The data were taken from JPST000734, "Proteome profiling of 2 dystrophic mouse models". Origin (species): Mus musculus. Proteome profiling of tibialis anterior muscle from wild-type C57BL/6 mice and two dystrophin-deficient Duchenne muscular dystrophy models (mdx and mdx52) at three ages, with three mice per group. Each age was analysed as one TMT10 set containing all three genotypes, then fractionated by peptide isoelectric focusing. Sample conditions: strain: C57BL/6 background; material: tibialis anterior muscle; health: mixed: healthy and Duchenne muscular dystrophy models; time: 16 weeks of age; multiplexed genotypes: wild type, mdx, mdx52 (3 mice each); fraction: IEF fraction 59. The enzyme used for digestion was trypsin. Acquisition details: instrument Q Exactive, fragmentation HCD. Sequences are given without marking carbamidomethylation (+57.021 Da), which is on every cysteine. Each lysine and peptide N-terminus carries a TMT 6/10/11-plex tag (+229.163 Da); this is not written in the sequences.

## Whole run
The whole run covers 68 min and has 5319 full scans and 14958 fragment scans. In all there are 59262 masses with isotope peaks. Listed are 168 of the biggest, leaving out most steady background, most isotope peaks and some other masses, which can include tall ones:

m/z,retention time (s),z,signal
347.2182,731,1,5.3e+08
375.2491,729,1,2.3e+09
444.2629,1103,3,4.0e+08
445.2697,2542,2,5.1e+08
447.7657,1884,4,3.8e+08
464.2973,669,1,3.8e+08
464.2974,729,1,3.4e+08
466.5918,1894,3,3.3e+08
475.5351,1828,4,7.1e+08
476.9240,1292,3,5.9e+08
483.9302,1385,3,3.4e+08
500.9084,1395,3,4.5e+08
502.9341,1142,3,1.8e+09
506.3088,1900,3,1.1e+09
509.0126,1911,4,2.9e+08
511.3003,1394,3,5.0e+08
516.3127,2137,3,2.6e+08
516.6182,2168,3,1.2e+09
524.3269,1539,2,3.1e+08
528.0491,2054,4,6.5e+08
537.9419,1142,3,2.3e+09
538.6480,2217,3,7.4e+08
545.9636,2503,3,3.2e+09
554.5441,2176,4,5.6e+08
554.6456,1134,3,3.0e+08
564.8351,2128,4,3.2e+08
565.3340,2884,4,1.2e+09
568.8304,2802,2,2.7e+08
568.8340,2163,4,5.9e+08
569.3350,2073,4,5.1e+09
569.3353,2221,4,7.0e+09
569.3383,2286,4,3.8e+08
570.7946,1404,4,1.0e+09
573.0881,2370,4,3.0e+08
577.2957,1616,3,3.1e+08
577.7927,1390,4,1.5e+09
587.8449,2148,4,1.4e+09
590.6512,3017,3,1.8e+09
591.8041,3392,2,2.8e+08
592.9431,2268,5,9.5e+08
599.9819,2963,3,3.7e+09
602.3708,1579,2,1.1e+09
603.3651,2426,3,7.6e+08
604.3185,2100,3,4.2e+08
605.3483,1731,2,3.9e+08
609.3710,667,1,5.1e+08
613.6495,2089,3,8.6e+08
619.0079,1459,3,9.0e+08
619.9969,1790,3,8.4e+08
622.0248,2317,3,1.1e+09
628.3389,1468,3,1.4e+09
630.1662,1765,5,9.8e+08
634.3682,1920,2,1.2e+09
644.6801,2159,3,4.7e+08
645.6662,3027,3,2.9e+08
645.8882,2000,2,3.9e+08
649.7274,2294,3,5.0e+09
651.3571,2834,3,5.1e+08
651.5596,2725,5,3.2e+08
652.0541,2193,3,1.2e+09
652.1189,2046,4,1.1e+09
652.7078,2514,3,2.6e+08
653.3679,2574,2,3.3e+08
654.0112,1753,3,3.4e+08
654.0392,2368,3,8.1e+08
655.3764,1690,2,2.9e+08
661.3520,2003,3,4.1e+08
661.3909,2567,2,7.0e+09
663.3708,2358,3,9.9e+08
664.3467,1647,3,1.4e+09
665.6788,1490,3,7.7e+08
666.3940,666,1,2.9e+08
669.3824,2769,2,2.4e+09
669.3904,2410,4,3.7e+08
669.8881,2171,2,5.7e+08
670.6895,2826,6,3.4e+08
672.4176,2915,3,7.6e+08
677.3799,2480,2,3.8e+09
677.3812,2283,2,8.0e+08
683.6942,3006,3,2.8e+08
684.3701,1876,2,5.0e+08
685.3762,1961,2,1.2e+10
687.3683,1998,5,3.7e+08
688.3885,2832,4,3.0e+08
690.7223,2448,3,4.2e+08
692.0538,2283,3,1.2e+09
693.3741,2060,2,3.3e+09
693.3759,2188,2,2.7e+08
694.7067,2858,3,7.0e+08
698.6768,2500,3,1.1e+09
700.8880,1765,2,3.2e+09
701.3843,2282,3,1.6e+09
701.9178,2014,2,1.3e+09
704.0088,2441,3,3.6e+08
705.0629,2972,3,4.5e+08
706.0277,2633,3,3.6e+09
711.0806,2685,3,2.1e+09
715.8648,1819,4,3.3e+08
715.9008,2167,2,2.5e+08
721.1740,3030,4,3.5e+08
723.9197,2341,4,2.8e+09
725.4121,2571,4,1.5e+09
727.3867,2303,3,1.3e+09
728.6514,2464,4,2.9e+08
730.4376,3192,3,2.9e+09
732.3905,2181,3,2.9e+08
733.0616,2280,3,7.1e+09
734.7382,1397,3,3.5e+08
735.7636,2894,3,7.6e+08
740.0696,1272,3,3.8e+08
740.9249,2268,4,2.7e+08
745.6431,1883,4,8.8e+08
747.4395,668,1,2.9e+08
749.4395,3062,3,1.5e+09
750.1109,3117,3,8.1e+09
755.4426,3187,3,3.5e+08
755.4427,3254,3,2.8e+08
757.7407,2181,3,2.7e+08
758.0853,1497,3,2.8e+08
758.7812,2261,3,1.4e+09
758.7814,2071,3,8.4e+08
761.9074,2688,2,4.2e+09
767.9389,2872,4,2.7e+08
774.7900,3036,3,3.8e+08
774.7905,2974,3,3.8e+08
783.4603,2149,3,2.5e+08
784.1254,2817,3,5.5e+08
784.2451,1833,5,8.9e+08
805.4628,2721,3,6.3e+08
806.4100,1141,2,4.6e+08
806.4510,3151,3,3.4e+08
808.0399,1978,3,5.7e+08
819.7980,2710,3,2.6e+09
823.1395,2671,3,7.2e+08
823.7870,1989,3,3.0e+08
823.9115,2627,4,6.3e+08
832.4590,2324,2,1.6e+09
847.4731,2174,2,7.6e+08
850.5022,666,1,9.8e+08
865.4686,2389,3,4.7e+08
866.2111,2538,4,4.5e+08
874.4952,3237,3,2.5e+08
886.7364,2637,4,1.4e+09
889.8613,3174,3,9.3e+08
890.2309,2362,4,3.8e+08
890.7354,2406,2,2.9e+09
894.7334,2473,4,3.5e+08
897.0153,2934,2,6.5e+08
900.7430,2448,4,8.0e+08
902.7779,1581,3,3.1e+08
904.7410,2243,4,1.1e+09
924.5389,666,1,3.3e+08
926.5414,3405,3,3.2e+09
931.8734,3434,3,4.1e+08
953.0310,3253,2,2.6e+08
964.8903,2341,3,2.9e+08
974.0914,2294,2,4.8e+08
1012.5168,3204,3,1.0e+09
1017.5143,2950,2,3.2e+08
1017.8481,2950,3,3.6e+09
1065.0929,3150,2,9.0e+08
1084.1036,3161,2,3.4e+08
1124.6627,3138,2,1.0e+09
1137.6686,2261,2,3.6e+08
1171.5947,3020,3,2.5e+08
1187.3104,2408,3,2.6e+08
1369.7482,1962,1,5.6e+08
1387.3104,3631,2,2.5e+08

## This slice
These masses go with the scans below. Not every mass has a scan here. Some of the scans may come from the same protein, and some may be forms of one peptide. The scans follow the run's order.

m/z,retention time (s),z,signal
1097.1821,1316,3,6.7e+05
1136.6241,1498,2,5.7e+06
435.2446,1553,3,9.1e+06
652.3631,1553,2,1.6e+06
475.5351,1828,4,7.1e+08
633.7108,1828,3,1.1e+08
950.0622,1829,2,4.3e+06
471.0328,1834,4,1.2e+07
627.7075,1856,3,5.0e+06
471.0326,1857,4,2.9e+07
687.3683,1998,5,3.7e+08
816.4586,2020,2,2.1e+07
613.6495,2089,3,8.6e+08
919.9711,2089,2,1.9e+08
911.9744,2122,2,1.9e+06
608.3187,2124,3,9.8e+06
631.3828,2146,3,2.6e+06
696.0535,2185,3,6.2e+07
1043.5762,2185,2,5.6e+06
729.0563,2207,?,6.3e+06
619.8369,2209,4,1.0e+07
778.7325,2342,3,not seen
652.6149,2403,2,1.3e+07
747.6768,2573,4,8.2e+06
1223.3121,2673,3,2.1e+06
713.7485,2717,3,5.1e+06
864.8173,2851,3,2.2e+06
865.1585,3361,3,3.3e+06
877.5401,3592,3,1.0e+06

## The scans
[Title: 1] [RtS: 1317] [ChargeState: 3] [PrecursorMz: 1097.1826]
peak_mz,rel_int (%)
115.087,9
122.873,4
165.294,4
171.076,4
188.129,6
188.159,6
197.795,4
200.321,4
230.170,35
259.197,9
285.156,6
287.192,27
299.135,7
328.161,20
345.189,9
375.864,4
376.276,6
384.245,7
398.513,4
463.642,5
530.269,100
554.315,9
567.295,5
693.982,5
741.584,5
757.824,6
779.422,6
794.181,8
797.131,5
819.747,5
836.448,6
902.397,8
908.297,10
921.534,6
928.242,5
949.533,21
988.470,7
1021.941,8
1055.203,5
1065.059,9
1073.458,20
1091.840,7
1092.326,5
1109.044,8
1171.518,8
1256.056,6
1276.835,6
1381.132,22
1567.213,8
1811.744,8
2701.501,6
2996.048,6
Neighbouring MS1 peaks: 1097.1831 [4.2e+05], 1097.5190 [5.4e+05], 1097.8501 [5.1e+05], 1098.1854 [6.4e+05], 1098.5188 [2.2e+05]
Likeliest peptide: GPP[Oxidation]GPQGLP[Oxidation]GQP[Oxidation]GTAGEP[Oxidation]GRDGNP[Oxidation]GSDGQP[Oxidation]GR
Match probability: 40%
Fragment ions:
- P[Oxidation]G internal, 171.076
- intact tag, 230.170
- a(1), 259.197
- b(1), 287.192
- P[Oxidation]GQ internal, 299.135
- y(3)-NH3, 328.161
- y(3), 345.189
- b(2), 384.245
- y(5), 530.269
- b(4), 554.315
- b(6), 779.422
- b(7), 836.448
- y(9), 902.397
- a(8), 921.534
- b(8), 949.533
- y(21)^2, 1021.941
- y(11), 1073.458
- b(21)^2, 1109.044
- y(26)^2, 1256.056

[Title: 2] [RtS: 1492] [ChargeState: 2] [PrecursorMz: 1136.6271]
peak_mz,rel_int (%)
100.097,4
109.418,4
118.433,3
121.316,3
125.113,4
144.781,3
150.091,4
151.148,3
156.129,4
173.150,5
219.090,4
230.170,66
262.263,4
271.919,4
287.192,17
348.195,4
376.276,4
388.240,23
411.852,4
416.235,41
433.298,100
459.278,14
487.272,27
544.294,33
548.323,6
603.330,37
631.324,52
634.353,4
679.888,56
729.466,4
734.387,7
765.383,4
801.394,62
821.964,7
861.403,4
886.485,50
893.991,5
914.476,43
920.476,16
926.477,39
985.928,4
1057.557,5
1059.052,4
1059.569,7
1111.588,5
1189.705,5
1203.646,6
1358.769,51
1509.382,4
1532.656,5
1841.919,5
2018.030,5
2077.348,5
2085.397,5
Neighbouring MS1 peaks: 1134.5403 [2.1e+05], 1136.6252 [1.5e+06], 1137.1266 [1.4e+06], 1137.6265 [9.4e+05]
Likeliest peptide: GEAGSP[Oxidation]GIP[Oxidation]GPKGEDGK
Match probability: 70%
Fragment ions:
- intact tag, 230.170
- b(1), 287.192
- y(1), 376.276
- a(2), 388.240
- b(2), 416.235
- y(2), 433.298
- a(3), 459.278
- b(3), 487.272
- b(4), 544.294
- y(3), 548.323
- a(5), 603.330
- b(5), 631.324
- y(9)^2, 679.888
- y(5), 734.387
- b(7), 801.394
- a(8), 886.485
- b(8), 914.476
- b(15)^2, 920.476
- y(9), 1358.769

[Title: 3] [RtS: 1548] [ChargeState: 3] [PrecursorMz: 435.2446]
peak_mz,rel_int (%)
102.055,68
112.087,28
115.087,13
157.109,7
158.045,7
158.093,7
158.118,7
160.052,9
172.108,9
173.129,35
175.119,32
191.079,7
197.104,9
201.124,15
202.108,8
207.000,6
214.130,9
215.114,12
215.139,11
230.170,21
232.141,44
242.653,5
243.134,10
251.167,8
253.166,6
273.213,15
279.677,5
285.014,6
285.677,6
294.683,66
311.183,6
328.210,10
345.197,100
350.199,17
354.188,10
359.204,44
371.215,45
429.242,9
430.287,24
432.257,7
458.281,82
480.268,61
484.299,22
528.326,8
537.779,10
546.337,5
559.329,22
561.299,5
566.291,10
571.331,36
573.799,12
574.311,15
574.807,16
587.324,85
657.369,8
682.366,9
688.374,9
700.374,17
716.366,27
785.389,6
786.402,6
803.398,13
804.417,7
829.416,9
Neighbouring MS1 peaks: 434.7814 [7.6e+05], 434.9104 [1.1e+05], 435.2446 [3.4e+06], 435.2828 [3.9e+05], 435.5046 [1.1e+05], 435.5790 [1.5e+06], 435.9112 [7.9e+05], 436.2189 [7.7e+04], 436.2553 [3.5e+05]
Likeliest peptide: DLEESIRGR
Match probability: 99%
Fragment ions:
- imm. E, 102.055
- imm. R-NH3, 112.087
- y(1)-H2O, 157.109
- y(1)-NH3, 158.093
- SI-CO internal, 173.129
- y(1), 175.119
- SI internal, 201.124
- y(2)-H2O, 214.130
- y(2)-NH3, 215.114
- LE-CO internal, 215.139
- intact tag, 230.170
- y(2), 232.141
- y(4)-NH3^2, 242.653
- LE internal, 243.134
- y(4)^2, 251.167
- y(5)-H2O^2, 285.677
- y(5)^2, 294.683
- b(1), 345.197
- y(6)-H2O^2, 350.199
- y(6)^2, 359.204
- y(3)-NH3, 371.215
- parent-H2O^3, 429.242
- a(2), 430.287
- b(2), 458.281
- y(8)^2, 480.268
- y(4)-NH3, 484.299
- a(3), 559.329
- y(5)-NH3, 571.331
- b(3), 587.324
- a(4), 688.374
- y(6)-NH3, 700.374
- b(4), 716.366
- b(5)-H2O, 785.389
- b(5), 803.398
- y(7)-NH3, 829.416

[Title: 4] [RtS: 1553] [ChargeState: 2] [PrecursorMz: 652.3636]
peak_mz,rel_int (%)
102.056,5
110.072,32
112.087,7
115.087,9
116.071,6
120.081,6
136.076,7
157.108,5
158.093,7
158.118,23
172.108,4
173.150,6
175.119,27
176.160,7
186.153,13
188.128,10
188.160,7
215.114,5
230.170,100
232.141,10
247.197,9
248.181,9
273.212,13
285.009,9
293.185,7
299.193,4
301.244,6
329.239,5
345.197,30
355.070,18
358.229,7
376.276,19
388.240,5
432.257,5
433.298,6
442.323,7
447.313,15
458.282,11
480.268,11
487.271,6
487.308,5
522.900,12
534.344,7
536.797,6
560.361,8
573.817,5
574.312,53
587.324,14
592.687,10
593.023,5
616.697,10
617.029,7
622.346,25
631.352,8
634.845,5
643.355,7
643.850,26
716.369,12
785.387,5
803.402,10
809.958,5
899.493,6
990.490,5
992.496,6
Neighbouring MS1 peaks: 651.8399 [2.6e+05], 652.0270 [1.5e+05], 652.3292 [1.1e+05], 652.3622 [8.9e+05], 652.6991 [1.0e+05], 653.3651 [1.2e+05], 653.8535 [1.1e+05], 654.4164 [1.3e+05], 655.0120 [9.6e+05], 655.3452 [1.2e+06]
Same neutral mass as scan 3, in a different charge state and at about the same time. Shared peaks include that scan's b(1), b(2), b(3), b(4), b(5), y(1), y(2) and y(8)^2.
Likeliest peptide: DLEESIRGR
Match probability: 99%
Fragment ions:
- imm. E, 102.056
- imm. R-NH3, 112.087
- y(1)-H2O, 157.108
- y(1)-NH3, 158.093
- y(1), 175.119
- y(2)-NH3, 215.114
- intact tag, 230.170
- y(2), 232.141
- b(1), 345.197
- y(3), 388.240
- b(2), 458.282
- y(8)^2, 480.268
- b(7)^2, 536.797
- b(3), 587.324
- parent-H2O^2, 643.355
- parent-NH3^2, 643.850
- b(4), 716.369
- b(5)-H2O, 785.387
- b(5), 803.402

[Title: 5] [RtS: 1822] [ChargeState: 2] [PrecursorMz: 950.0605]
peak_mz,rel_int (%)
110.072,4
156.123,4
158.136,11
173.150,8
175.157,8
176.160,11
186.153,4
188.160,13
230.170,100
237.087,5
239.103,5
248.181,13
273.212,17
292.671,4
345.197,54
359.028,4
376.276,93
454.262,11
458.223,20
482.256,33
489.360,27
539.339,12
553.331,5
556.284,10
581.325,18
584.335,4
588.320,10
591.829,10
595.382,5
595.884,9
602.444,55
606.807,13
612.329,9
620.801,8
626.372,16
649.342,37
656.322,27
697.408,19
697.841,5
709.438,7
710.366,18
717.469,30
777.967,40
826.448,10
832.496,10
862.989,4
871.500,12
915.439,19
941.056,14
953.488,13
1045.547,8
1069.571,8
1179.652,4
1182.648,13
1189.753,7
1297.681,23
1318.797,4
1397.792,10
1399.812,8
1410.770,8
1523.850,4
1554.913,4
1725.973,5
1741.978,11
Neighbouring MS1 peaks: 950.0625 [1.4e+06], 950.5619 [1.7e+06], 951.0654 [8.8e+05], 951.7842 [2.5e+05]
Likeliest peptide: DHVEKDDIIK
Match probability: 99%
Fragment ions:
- imm. H, 110.072
- intact tag, 230.170
- b(1), 345.197
- y(1), 376.276
- a(2), 454.262
- b(2), 482.256
- y(2), 489.360
- a(3), 553.331
- b(3), 581.325
- KDD internal, 588.320
- b(6)^2, 591.829
- y(6)^2, 595.382
- y(3), 602.444
- b(7)^2, 649.342
- y(8)^2, 709.438
- b(4), 710.366
- y(4), 717.469
- y(9)^2, 777.967
- y(5), 832.496
- parent-H2O^2, 941.056
- b(6), 1182.648
- y(6), 1189.753
- b(7), 1297.681
- y(7), 1318.797
- b(8), 1410.770
- b(9), 1523.850
- y(9), 1554.913

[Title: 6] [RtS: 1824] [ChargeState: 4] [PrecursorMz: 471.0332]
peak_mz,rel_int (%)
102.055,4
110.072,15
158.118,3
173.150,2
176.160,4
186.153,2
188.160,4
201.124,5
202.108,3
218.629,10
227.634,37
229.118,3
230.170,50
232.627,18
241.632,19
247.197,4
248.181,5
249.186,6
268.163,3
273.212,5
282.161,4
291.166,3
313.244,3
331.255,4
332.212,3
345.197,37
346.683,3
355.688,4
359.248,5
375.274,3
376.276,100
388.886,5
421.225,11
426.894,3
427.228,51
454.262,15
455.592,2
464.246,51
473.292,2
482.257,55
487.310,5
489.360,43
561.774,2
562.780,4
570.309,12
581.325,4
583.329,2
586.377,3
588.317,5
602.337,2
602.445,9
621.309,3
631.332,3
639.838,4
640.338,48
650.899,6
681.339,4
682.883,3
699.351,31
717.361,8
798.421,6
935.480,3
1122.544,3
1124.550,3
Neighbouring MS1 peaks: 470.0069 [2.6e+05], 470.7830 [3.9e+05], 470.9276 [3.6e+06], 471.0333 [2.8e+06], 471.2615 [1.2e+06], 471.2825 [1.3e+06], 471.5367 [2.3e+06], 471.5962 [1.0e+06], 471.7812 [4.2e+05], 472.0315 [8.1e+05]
Likeliest peptide: DHVEKD[Dehydrated]DIIK
Match probability: 45%
Runners-up: DHVEKDD[Dehydrated]IIK [45%]
Fragment ions for the first candidate:
- imm. E, 102.055
- imm. H, 110.072
- VE-CO internal, 201.124
- VE internal, 229.118
- intact tag, 230.170
- b(2)-H2O^2, 232.627
- b(2)^2, 241.632
- b(3)-H2O^2, 282.161
- b(3)^2, 291.166
- b(1), 345.197
- b(4)-H2O^2, 346.683
- b(4)^2, 355.688
- y(1)-NH3, 359.248
- y(1), 376.276
- b(6)^3, 388.886
- b(7)^3, 427.228
- a(2), 454.262
- b(2)-H2O, 464.246
- b(2), 482.257
- EK internal, 487.310
- y(2), 489.360
- KD[Dehydrated]D internal, 570.309
- b(3), 581.325
- y(6)^2, 586.377
- y(3), 602.445
- b(7)-H2O^2, 631.332
- b(7)^2, 640.338
- y(7)^2, 650.899
- EKD[Dehydrated]D internal, 699.351

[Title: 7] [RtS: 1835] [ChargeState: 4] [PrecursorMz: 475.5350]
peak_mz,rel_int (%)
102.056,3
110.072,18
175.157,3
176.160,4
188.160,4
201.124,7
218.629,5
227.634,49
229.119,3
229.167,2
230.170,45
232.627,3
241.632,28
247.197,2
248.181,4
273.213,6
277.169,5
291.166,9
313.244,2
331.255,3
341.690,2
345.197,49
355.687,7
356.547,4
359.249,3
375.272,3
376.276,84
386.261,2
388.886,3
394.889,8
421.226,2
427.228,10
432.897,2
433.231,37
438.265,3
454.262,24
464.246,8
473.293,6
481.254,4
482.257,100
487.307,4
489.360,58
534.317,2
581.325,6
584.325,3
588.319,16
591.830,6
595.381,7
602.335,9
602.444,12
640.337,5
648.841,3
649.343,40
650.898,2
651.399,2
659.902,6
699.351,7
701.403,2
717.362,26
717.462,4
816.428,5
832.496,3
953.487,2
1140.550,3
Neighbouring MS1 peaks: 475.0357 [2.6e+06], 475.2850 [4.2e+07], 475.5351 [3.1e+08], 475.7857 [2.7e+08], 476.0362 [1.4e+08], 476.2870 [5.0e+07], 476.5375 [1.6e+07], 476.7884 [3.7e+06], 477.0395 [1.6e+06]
Same neutral mass as scan 5, in a different charge state and at about the same time. Recurring here: scan 5's b(3), b(6)^2, b(7)^2, y(1), y(2), y(3), y(5) and y(6)^2.
Likeliest peptide: DHVEKDDIIK
Match probability: 99%
Fragment ions:
- imm. E, 102.056
- imm. H, 110.072
- VE-CO internal, 201.124
- VE internal, 229.119
- intact tag, 230.170
- b(2)-H2O^2, 232.627
- b(2)^2, 241.632
- b(3)^2, 291.166
- b(1), 345.197
- b(4)^2, 355.687
- b(5)^3, 356.547
- y(1)-NH3, 359.249
- y(1), 376.276
- b(6)^3, 394.889
- b(7)^3, 433.231
- a(2), 454.262
- b(2)-H2O, 464.246
- y(8)^3, 473.293
- b(2), 482.257
- EK internal, 487.307
- y(2), 489.360
- b(5)^2, 534.317
- b(3), 581.325
- EKD-H2O internal, 584.325
- KDD internal, 588.319
- b(6)^2, 591.830
- y(6)^2, 595.381
- EKD internal, 602.335
- y(3), 602.444
- b(7)-H2O^2, 640.337
- b(7)^2, 649.343
- y(7)-H2O^2, 650.898
- y(7)-H2O^2 iso1, 651.399
- y(7)^2, 659.902
- VEKD internal, 701.403
- EKDD internal, 717.362
- y(5), 832.496

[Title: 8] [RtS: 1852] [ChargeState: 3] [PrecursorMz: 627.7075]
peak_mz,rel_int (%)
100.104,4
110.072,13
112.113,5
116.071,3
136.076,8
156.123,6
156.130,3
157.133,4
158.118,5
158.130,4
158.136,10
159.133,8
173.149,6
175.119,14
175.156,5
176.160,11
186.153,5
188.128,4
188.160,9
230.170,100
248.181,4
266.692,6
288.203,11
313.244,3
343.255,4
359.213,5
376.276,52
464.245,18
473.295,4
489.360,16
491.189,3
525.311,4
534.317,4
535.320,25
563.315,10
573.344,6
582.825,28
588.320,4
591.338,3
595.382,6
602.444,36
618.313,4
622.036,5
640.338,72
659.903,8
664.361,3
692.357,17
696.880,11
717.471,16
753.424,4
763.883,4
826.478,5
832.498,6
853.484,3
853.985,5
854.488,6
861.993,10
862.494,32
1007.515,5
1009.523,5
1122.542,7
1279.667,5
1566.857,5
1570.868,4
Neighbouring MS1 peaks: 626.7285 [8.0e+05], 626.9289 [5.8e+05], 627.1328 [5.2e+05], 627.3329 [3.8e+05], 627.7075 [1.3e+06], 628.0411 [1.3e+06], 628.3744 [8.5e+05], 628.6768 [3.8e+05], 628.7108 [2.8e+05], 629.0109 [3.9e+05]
Against scan 5, this peptide measures about 18.01 Da lighter. Shared peaks include that scan's y(1), y(2), y(3), y(4), y(5) and y(6)^2. Shifted by that mass, divided by the ion's charge: scan 5's b(2) to 464.245, b(3) to 563.315, b(4) to 692.357, b(6)^2 to 582.825, b(7) to 1279.667.
Likeliest peptide: D[Dehydrated]HVEKDDIIK
Match probability: 90%
Fragment ions:
- imm. H, 110.072
- intact tag, 230.170
- y(1), 376.276
- b(2), 464.245
- y(8)^3, 473.295
- y(2), 489.360
- b(5)^2, 525.311
- a(3), 535.320
- b(3), 563.315
- b(6)^2, 582.825
- KDD internal, 588.320
- y(6)^2, 595.382
- y(3), 602.444
- parent-NH3^3, 622.036
- b(7)^2, 640.338
- y(7)^2, 659.903
- a(4), 664.361
- b(4), 692.357
- b(8)^2, 696.880
- y(4), 717.471
- b(9)^2, 753.424
- y(5), 832.498
- b(7), 1279.667

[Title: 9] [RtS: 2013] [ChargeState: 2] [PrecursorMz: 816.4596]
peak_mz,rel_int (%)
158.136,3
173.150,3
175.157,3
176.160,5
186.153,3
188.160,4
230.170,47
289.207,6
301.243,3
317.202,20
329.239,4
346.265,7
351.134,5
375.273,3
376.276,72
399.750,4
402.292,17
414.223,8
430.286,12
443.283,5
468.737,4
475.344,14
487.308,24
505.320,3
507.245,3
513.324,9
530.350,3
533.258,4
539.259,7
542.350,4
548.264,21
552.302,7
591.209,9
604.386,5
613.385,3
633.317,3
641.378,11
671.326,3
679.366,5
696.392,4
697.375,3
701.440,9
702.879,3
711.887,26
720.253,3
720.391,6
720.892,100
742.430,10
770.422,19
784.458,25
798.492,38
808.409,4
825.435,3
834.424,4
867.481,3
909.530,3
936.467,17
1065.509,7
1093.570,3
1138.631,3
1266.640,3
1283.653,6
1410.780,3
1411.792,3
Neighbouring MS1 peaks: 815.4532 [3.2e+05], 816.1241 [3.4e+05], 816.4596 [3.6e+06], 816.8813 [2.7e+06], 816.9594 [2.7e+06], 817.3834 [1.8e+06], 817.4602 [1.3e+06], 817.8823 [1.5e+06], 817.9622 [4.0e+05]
Likeliest peptide: SIM[Oxidation]QEPPEVK
Match probability: 99%
Fragment ions:
- intact tag, 230.170
- a(1), 289.207
- b(1), 317.202
- y(1), 376.276
- y(5)^2, 399.750
- a(2), 402.292
- b(2), 430.286
- y(2), 475.344
- b(3)-CH4SO, 513.324
- y(3), 604.386
- b(4)-CH4SO, 641.378
- y(4), 701.440
- b(5)-CH4SO, 770.422
- parent-CH4SO^2, 784.458
- y(5), 798.492
- b(5), 834.424
- b(6)-CH4SO, 867.481
- y(6)-H2O, 909.530
- b(8)-CH4SO, 1093.570
- y(8)-CH4SO, 1138.631

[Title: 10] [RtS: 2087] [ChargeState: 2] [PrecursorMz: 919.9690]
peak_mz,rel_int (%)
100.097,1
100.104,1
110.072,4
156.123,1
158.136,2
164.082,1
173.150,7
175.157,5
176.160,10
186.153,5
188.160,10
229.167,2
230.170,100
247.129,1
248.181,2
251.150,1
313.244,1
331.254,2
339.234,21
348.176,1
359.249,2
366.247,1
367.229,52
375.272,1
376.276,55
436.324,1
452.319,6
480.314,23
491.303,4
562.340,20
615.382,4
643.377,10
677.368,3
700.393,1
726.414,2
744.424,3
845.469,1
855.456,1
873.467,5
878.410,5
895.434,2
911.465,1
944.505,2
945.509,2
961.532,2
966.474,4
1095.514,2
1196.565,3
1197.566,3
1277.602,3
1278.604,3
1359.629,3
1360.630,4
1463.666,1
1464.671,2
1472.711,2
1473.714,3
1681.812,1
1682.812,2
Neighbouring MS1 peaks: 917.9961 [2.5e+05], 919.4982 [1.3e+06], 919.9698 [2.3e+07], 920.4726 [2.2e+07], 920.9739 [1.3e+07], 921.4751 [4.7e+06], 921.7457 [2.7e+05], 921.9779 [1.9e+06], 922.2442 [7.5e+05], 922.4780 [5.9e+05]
Likeliest peptide: HLYTEAW[Dioxidation]DADK
Match probability: 90%
Fragment ions:
- imm. H, 110.072
- intact tag, 230.170
- a(1), 339.234
- y(1)-NH3, 359.249
- b(1), 367.229
- y(1), 376.276
- a(2), 452.319
- b(2), 480.314
- y(2), 491.303
- y(3), 562.340
- a(3), 615.382
- b(3), 643.377
- y(4), 677.368
- b(4)-H2O, 726.414
- b(4), 744.424
- a(5), 845.469
- b(5)-H2O, 855.456
- b(5), 873.467
- y(5)-NH3, 878.410
- y(5), 895.434
- parent-NH3^2, 911.465
- b(6), 944.505
- b(6) iso1, 945.509
- y(6), 966.474
- y(7), 1095.514
- y(8), 1196.565
- y(8) iso1, 1197.566
- b(8), 1277.602
- b(8) iso1, 1278.604
- y(9), 1359.629
- y(9) iso1, 1360.630
- b(10), 1463.666
- b(10) iso1, 1464.671
- y(10), 1472.711
- y(10) iso1, 1473.714

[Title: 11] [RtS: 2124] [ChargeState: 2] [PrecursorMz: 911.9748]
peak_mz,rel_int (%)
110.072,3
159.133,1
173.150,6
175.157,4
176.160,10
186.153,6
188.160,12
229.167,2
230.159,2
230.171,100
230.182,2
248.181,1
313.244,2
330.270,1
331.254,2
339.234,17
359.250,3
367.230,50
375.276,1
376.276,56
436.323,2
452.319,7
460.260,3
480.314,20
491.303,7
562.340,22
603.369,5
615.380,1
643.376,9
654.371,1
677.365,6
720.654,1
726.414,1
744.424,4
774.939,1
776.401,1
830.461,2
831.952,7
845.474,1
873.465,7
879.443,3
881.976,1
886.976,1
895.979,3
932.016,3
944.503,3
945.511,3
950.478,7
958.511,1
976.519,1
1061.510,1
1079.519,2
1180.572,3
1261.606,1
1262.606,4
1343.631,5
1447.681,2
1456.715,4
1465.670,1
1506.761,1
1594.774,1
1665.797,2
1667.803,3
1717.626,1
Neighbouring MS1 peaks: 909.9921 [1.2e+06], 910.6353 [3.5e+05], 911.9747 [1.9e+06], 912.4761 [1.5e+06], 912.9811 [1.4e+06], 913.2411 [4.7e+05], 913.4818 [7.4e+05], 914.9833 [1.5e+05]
Against scan 10, this peptide measures about 15.99 Da lighter. The peaks in common include scan 10's b(3), b(4), b(5), b(6), y(1), y(2), y(3) and y(4). Shifted by that mass: scan 10's b(8) to 1261.606, b(10) to 1447.681, y(5) to 879.443, y(6) to 950.478, y(7) to 1079.519.
Likeliest peptide: HLYTEAW[Oxidation]DADK
Match probability: 90%
Fragment ions:
- imm. H, 110.072
- intact tag, 230.171
- a(1), 339.234
- y(1)-NH3, 359.250
- b(1), 367.230
- y(1), 376.276
- a(2), 452.319
- b(2), 480.314
- y(2), 491.303
- y(3), 562.340
- a(3), 615.380
- b(3), 643.376
- y(4), 677.365
- b(4)-H2O, 726.414
- b(4), 744.424
- a(5), 845.474
- b(5), 873.465
- y(5), 879.443
- b(6), 944.503
- y(6), 950.478
- y(7)-H2O, 1061.510
- y(7), 1079.519
- y(8), 1180.572
- b(8), 1261.606
- y(9), 1343.631
- b(10), 1447.681
- y(10), 1456.715

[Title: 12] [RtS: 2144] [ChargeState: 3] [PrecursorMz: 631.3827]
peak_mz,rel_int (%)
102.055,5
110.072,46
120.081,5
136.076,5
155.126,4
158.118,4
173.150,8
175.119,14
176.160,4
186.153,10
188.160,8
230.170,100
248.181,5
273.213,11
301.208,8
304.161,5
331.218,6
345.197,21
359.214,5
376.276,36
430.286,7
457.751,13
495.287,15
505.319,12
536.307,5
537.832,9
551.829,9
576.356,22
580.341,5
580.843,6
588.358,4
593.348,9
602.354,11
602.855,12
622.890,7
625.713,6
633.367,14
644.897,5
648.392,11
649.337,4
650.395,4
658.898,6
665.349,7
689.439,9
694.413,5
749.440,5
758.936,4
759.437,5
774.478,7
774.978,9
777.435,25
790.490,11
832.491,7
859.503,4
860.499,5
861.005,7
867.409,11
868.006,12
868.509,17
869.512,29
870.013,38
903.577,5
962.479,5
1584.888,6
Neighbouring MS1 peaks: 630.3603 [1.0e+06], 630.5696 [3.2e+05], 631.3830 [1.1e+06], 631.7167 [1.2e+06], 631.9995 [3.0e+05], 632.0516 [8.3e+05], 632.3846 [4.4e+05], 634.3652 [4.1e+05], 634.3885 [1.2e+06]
Likeliest peptide: DTGEKLTIAEK
Match probability: 99%
Fragment ions:
- imm. E, 102.055
- intact tag, 230.170
- b(1), 345.197
- y(1), 376.276
- b(5)^2, 495.287
- y(2), 505.319
- b(6)^2, 551.829
- y(3), 576.356
- b(7)-H2O^2, 593.348
- b(7)^2, 602.354
- b(7)^2 iso1, 602.855
- parent-NH3^3, 625.713
- b(8)^2, 658.898
- y(4), 689.439
- b(9)^2, 694.413
- b(10)^2, 758.936
- b(10)^2 iso1, 759.437
- y(10)^2, 774.478
- y(10)^2 iso1, 774.978
- y(5), 790.490
- y(6), 903.577

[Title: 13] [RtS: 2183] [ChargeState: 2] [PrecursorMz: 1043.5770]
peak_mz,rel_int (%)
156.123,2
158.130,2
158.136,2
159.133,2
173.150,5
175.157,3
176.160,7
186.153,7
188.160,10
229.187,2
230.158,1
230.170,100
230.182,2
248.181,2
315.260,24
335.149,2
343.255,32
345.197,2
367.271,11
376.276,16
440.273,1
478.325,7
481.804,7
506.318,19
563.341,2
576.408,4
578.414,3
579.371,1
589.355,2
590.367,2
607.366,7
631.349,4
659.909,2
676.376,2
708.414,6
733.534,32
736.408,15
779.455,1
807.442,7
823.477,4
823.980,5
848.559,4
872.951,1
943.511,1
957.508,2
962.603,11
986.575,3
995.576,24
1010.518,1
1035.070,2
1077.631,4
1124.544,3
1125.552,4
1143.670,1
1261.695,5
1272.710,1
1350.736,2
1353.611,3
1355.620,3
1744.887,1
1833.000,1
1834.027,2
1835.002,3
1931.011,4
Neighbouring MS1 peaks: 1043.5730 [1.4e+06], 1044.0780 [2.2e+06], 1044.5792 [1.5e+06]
Likeliest peptide: LYTEAW[Oxidation]DNDKK
Match probability: 90%
Fragment ions:
- intact tag, 230.170
- a(1), 315.260
- b(1), 343.255
- y(1), 376.276
- a(2), 478.325
- b(2), 506.318
- a(3), 579.371
- b(3)-H2O, 589.355
- b(3), 607.366
- y(6)-H2O^2, 631.349
- a(4), 708.414
- y(2), 733.534
- b(4), 736.408
- a(5), 779.455
- b(5), 807.442
- y(3), 848.559
- y(4), 962.603
- parent-NH3^2, 1035.070
- y(5), 1077.631
- b(7), 1124.544
- b(7) iso1, 1125.552
- y(6)-H2O, 1261.695
- y(7), 1350.736
- b(9), 1353.611

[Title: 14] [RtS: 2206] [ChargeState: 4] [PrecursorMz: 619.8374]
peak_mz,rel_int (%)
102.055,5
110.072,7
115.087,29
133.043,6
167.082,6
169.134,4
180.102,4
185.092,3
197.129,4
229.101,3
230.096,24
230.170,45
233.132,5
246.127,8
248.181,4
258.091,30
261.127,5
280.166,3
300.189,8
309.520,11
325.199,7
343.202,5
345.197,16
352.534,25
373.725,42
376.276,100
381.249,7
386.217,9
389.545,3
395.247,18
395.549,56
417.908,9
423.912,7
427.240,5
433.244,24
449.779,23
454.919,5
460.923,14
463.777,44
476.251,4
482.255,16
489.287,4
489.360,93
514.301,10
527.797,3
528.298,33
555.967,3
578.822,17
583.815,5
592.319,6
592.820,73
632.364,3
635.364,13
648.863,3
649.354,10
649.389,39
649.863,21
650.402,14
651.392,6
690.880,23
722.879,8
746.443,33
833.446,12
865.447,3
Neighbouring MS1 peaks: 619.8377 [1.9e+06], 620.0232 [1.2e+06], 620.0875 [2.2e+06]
Likeliest peptide: DSKHEELM[Oxidation]LGDPCLK as its M+1 isotope
Match probability: 99%
Fragment ions:
- imm. E, 102.055
- imm. H, 110.072
- imm. C(cam), 133.043
- PC-CO internal, 230.096
- intact tag, 230.170
- LM[Oxidation]-CO internal, 233.132
- PC internal, 258.091
- LM[Oxidation] internal, 261.127
- b(4)^3, 309.520
- y(3)^2, 325.199
- b(1), 345.197
- b(5)^3, 352.534
- y(4)^2, 373.725
- y(1), 376.276
- b(3)^2, 395.247
- b(6)^3, 395.549
- b(7)^3, 433.244
- b(4)^2, 463.777
- b(8)^3, 482.255
- y(2), 489.360
- b(5)^2, 528.298
- b(6)-H2O^2, 583.815
- b(6)^2, 592.820
- y(3)-NH3, 632.364
- y(3), 649.389
- b(8)^2, 722.879
- y(4), 746.443
- b(11)^2, 865.447

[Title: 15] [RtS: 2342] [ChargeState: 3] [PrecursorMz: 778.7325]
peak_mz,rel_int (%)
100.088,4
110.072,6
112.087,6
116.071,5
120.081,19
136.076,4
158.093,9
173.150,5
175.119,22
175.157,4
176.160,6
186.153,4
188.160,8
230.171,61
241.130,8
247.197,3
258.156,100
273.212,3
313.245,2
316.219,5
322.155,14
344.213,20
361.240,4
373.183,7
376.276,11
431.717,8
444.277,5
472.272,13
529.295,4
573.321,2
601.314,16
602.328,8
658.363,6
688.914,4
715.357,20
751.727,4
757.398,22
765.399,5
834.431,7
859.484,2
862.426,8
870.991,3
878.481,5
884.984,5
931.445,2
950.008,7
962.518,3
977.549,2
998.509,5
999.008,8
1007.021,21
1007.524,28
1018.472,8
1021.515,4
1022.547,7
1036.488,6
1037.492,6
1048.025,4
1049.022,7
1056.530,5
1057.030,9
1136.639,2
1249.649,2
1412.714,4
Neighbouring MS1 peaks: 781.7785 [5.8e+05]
Likeliest peptide: NQENFSSVLYKEN[Deamidated]M[Oxidation]R
Match probability: 90%
Fragment ions:
- imm. R-NH3, 112.087
- imm. F, 120.081
- imm. Y, 136.076
- y(1)-NH3, 158.093
- y(1), 175.119
- intact tag, 230.171
- y(2)-CH4SO, 258.156
- a(1), 316.219
- y(2), 322.155
- b(1), 344.213
- y(3)-CH4SO, 373.183
- a(2), 444.277
- b(2), 472.272
- a(3), 573.321
- b(3), 601.314
- b(4), 715.357
- parent-CH4SO^3, 757.398
- YKEN[Deamidated] internal, 765.399
- a(5), 834.431
- y(5)-CH4SO, 859.484
- b(5), 862.426
- b(11)^2, 884.984
- b(6)-H2O, 931.445
- b(13)-NH3^2, 998.509
- b(13)-NH3^2 iso1, 999.008
- b(13)^2, 1007.021
- b(13)^2 iso1, 1007.524
- b(7)-H2O, 1018.472
- y(6)-CH4SO, 1022.547
- b(7), 1036.488
- b(7) iso1, 1037.492

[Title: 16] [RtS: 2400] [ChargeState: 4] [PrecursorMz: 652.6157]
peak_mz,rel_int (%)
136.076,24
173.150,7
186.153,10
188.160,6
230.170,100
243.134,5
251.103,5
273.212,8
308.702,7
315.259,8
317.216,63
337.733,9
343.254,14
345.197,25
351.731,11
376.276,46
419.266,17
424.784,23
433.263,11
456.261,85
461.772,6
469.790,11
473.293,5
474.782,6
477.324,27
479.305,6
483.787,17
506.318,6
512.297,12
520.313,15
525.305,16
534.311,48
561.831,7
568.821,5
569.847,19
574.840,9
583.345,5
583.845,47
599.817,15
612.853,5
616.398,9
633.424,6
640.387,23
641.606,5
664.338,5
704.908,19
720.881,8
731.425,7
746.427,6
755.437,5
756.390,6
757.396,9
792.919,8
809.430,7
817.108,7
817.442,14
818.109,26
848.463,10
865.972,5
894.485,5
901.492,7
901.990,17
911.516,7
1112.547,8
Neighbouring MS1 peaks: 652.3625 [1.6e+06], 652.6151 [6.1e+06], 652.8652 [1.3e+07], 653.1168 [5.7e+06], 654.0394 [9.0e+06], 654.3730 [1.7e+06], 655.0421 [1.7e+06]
Likeliest peptide: DKYTTVLETADYDRTK as its M+1 isotope
Match probability: 99%
Fragment ions:
- imm. Y, 136.076
- intact tag, 230.170
- LE internal, 243.134
- y(3)-NH3^2, 308.702
- y(3)^2, 317.216
- b(1), 345.197
- b(2)^2, 351.731
- y(1), 376.276
- b(3)^2, 433.263
- y(5)^2, 456.261
- b(4)-H2O^2, 474.782
- y(2), 477.324
- b(4)^2, 483.787
- b(5)-H2O^2, 525.305
- b(5)^2, 534.311
- b(6)-H2O^2, 574.840
- b(6)^2, 583.845
- y(8)^2, 599.817
- y(3)-NH3, 616.398
- y(3), 633.424
- b(7)^2, 640.387
- y(9)^2, 664.338
- b(8)^2, 704.908
- y(10)^2, 720.881
- y(4)-NH3, 731.425
- b(9)-H2O^2, 746.427
- b(9)^2, 755.437
- b(11)^2, 848.463
- y(5)-NH3, 894.485
- y(5), 911.516

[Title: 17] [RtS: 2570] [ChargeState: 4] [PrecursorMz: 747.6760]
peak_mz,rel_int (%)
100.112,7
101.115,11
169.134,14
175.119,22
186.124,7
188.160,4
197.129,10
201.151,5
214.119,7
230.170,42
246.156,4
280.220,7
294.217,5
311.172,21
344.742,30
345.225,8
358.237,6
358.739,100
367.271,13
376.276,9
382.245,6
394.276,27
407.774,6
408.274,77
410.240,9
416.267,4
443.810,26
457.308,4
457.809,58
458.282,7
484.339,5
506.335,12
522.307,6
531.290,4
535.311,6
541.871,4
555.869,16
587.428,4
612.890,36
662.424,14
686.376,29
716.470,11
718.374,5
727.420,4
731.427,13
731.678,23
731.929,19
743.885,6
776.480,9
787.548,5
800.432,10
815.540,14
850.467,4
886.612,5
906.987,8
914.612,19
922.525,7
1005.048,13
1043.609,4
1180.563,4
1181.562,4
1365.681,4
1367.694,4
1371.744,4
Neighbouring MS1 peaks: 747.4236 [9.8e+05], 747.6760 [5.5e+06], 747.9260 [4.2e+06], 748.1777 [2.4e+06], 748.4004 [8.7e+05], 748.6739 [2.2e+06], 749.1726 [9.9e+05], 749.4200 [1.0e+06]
Likeliest peptide: KEVVPVNVLDAQEEM[Oxidation]KEVAR as its M+1 isotope
Match probability: 80%
Runners-up: KEVVPVNVLDAQ[Deamidated]EEM[Oxidation]KEVAR [5%]
Fragment ions for the first candidate:
- VP-CO internal, 169.134
- y(1), 175.119
- VN-CO internal, 186.124
- VP internal, 197.129
- VN internal, 214.119
- intact tag, 230.170
- y(2), 246.156
- b(1)^2, 294.217
- PVN internal, 311.172
- y(3), 345.225
- b(2)^2, 358.739
- b(3)^2, 408.274
- VPVN internal, 410.240
- y(5)^2, 416.267
- b(4)^2, 457.809
- b(5)^2, 506.335
- b(6)^2, 555.869
- b(1), 587.428
- b(7)^2, 612.890
- b(8)^2, 662.424
- y(10)-CH4SO^2, 686.376
- b(2), 716.470
- y(10)^2, 718.374
- parent-CH4SO^4, 731.427
- parent-CH4SO^4 iso1, 731.678
- parent-CH4SO^4 iso2, 731.929
- b(10)^2, 776.480
- a(3), 787.548
- b(3), 815.540
- a(4), 886.612
- b(4), 914.612
- y(7)-CH4SO, 1043.609
- y(10)-CH4SO, 1371.744

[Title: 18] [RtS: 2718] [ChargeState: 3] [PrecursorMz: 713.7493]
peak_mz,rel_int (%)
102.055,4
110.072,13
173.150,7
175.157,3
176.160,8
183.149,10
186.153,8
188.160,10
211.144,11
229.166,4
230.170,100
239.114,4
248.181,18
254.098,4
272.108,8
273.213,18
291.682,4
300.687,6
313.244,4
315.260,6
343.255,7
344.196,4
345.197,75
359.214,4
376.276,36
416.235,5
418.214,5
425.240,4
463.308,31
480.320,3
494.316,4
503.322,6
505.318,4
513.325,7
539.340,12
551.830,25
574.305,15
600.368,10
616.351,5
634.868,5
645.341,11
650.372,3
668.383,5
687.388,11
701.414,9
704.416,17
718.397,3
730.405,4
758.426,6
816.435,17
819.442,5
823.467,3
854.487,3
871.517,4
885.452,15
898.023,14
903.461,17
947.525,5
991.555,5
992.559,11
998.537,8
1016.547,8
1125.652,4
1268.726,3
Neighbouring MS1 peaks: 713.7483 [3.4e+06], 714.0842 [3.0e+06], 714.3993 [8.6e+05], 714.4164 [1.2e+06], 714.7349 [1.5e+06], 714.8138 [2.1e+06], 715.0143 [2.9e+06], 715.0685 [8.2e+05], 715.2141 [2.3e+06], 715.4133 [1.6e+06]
Likeliest peptide: N[Deamidated]ATQILNEKEYK
Match probability: 99%
Fragment ions:
- imm. E, 102.055
- intact tag, 230.170
- b(1), 345.197
- y(1), 376.276
- b(2), 416.235
- y(4)^2, 513.325
- y(2), 539.340
- EKE internal, 616.351
- y(6)^2, 634.868
- b(4), 645.341
- y(3)-H2O, 650.372
- y(3), 668.383
- b(5), 758.426
- b(6)-NH3, 854.487
- b(6), 871.517
- y(11)^2, 898.023
- y(6), 1268.726

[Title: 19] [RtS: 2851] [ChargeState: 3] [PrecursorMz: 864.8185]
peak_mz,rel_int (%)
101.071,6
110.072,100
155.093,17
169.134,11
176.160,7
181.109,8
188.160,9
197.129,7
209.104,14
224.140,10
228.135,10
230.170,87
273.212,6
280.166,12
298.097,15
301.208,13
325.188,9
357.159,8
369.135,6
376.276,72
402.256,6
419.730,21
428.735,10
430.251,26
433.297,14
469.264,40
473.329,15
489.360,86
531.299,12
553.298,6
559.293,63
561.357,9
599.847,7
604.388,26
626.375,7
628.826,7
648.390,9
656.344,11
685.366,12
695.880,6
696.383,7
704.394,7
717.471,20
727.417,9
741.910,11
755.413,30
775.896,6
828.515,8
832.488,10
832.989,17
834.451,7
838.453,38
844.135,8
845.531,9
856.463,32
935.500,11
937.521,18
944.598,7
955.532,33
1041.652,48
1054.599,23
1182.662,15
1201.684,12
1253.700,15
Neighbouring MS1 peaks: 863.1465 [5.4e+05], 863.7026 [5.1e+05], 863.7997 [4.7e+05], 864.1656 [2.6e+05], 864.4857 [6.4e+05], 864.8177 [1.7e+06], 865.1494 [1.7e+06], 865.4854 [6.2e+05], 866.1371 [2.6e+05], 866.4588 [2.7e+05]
Likeliest peptide: AEEPVTVVQAHCPVQLDLK as its M+1 isotope
Match probability: 99%
Fragment ions:
- imm. Q, 101.071
- imm. H, 110.072
- PV-CO internal, 169.134
- AH-CO internal, 181.109
- PV internal, 197.129
- AH internal, 209.104
- VQ internal, 228.135
- intact tag, 230.170
- a(1), 273.212
- HC internal, 298.097
- b(1), 301.208
- PVQ internal, 325.188
- CPV internal, 357.159
- AHC internal, 369.135
- y(1), 376.276
- a(2), 402.256
- b(2), 430.251
- y(2), 489.360
- a(3), 531.299
- PVQLD internal, 553.298
- b(3), 559.293
- y(3), 604.388
- b(4), 656.344
- b(11)^2, 695.880
- y(10)-H2O^2, 696.383
- y(4), 717.471
- a(5), 727.417
- b(5), 755.413
- b(12)^2, 775.896
- b(6)-H2O, 838.453
- y(5), 845.531
- b(6), 856.463
- b(7)-H2O, 937.521
- y(6), 944.598
- b(7), 955.532
- y(7), 1041.652
- b(8), 1054.599
- b(9), 1182.662
- y(8), 1201.684
- b(10), 1253.700

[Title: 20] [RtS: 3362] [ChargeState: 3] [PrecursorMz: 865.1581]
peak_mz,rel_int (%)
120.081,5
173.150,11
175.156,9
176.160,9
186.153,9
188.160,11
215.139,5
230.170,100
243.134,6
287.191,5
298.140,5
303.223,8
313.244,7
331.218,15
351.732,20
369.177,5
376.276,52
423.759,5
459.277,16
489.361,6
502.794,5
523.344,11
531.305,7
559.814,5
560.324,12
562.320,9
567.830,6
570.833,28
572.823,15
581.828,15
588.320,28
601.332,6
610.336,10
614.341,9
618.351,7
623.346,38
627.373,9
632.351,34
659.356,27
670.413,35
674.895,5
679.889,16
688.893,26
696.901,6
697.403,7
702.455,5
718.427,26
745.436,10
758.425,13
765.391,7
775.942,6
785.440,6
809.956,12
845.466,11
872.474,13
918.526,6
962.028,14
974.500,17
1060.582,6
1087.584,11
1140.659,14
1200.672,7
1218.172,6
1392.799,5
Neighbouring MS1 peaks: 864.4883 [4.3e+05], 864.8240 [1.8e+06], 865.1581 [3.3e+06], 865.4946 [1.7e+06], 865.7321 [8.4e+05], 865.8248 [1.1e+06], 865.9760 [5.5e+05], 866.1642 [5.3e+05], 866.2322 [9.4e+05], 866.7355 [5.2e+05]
Likeliest peptide: TQEAVSELIYKSDFFK as its M+1 isotope
Match probability: 99%
Fragment ions:
- imm. F, 120.081
- intact tag, 230.170
- a(1), 303.223
- b(1), 331.218
- y(1), 376.276
- b(2), 459.277
- y(2), 523.344
- a(3), 560.324
- b(3), 588.320
- b(4), 659.356
- y(3), 670.413
- y(7)^2, 696.901
- y(7)^2 iso1, 697.403
- b(5), 758.425
- y(4), 785.440
- b(6), 845.466
- y(5), 872.474
- b(13)^2, 962.028
- b(7), 974.500
- b(8), 1087.584
- b(9), 1200.672
- y(7), 1392.799

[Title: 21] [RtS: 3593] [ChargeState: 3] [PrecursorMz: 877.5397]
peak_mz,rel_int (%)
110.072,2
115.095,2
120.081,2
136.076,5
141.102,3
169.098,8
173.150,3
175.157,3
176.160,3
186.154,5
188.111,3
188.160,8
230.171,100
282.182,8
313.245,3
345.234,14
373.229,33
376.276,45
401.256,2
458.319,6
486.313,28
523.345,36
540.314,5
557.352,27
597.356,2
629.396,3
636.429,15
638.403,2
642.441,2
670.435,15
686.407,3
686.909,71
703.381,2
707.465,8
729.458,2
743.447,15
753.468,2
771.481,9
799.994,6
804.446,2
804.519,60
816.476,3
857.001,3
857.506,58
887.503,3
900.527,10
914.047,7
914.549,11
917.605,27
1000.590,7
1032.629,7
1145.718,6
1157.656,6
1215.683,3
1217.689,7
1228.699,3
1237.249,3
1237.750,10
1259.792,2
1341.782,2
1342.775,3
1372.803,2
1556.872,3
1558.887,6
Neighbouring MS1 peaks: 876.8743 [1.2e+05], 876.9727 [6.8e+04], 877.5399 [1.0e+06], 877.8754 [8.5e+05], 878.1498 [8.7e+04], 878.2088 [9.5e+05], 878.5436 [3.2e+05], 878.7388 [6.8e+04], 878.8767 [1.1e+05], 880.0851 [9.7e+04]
Likeliest peptide: E[Methyl]LALTEKDIIDLPALFK
Match probability: 90%
Fragment ions:
- imm. F, 120.081
- PA-CO internal, 141.102
- PA internal, 169.098
- intact tag, 230.171
- LPA internal, 282.182
- a(1), 345.234
- b(1), 373.229
- y(1), 376.276
- a(2), 458.319
- b(2), 486.313
- y(2), 523.345
- b(3), 557.352
- b(7)^2, 629.396
- y(3), 636.429
- a(4), 642.441
- b(4), 670.435
- b(8)^2, 686.909
- TEKD internal, 703.381
- y(4), 707.465
- b(9)^2, 743.447
- b(5)-H2O, 753.468
- b(5), 771.481
- b(10)^2, 799.994
- y(5), 804.519
- b(11)^2, 857.506
- b(6), 900.527
- b(12)^2, 914.047
- b(12)^2 iso1, 914.549
- y(6), 917.605
- y(7), 1032.629
- y(8), 1145.718
- b(8), 1372.803

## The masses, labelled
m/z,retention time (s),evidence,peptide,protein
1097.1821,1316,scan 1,GPP[Oxidation]GPQGLP[Oxidation]GQP[Oxidation]GTAGEP[Oxidation]GRDGNP[Oxidation]GSDGQP[Oxidation]GR (only a guess),"Col3a1, if the peptide is right"
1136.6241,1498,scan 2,GEAGSP[Oxidation]GIP[Oxidation]GPKGEDGK (uncertain),"Col3a1, if the peptide is right"
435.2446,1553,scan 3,DLEESIRGR,Neb
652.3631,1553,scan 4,DLEESIRGR,Neb
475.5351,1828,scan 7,DHVEKDDIIK,Klhl41
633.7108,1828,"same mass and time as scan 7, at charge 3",DHVEKDDIIK,Klhl41
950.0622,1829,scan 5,DHVEKDDIIK,Klhl41
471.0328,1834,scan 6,DHVEKD[Dehydrated]DIIK (site uncertain),Klhl41
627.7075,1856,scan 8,D[Dehydrated]HVEKDDIIK,Klhl41
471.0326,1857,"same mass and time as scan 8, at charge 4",D[Dehydrated]HVEKDDIIK,Klhl41
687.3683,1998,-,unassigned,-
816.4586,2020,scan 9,SIM[Oxidation]QEPPEVK,Neb
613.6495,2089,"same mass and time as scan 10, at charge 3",HLYTEAW[Dioxidation]DADK,Neb
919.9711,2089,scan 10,HLYTEAW[Dioxidation]DADK,Neb
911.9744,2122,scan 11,HLYTEAW[Oxidation]DADK,Neb
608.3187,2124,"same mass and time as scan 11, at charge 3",HLYTEAW[Oxidation]DADK,Neb
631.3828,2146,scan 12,DTGEKLTIAEK,Eprs1
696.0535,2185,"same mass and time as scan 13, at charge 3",LYTEAW[Oxidation]DNDKK,Neb
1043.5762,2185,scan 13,LYTEAW[Oxidation]DNDKK,Neb
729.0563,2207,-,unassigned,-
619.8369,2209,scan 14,DSKHEELM[Oxidation]LGDPCLK as its M+1 isotope,Eprs1
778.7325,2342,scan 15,NQENFSSVLYKEN[Deamidated]M[Oxidation]R,Neb
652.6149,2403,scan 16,DKYTTVLETADYDRTK as its M+1 isotope,Neb
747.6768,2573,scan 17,KEVVPVNVLDAQEEM[Oxidation]KEVAR as its M+1 isotope (uncertain),Eprs1
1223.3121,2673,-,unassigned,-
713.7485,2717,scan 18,N[Deamidated]ATQILNEKEYK,Neb
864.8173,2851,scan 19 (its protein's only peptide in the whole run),AEEPVTVVQAHCPVQLDLK as its M+1 isotope,Ighmbp2 (rests on one peptide)
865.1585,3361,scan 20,TQEAVSELIYKSDFFK as its M+1 isotope,Neb
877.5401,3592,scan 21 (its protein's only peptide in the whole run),E[Methyl]LALTEKDIIDLPALFK,Padi2 (rests on one peptide)

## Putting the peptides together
- Scans 3, 4, 9, 10, 11, 13, 15, 16, 18 and 20: 8 peptides of Nebulin (Neb, A0A571BF58). These scans cover residues 3689-3699, 3931-3941, 5402-5417, 5771-5786, 6462-6471, 6736-6744, 6760-6771 and 7214-7228 of its 7523 residues.
- Scans 12, 14 and 17: 3 peptides of Bifunctional glutamate/proline--tRNA ligase (Eprs1, Q8CGC7). These scans cover residues 513-532, 648-662 and 1385-1395 of its 1512 residues.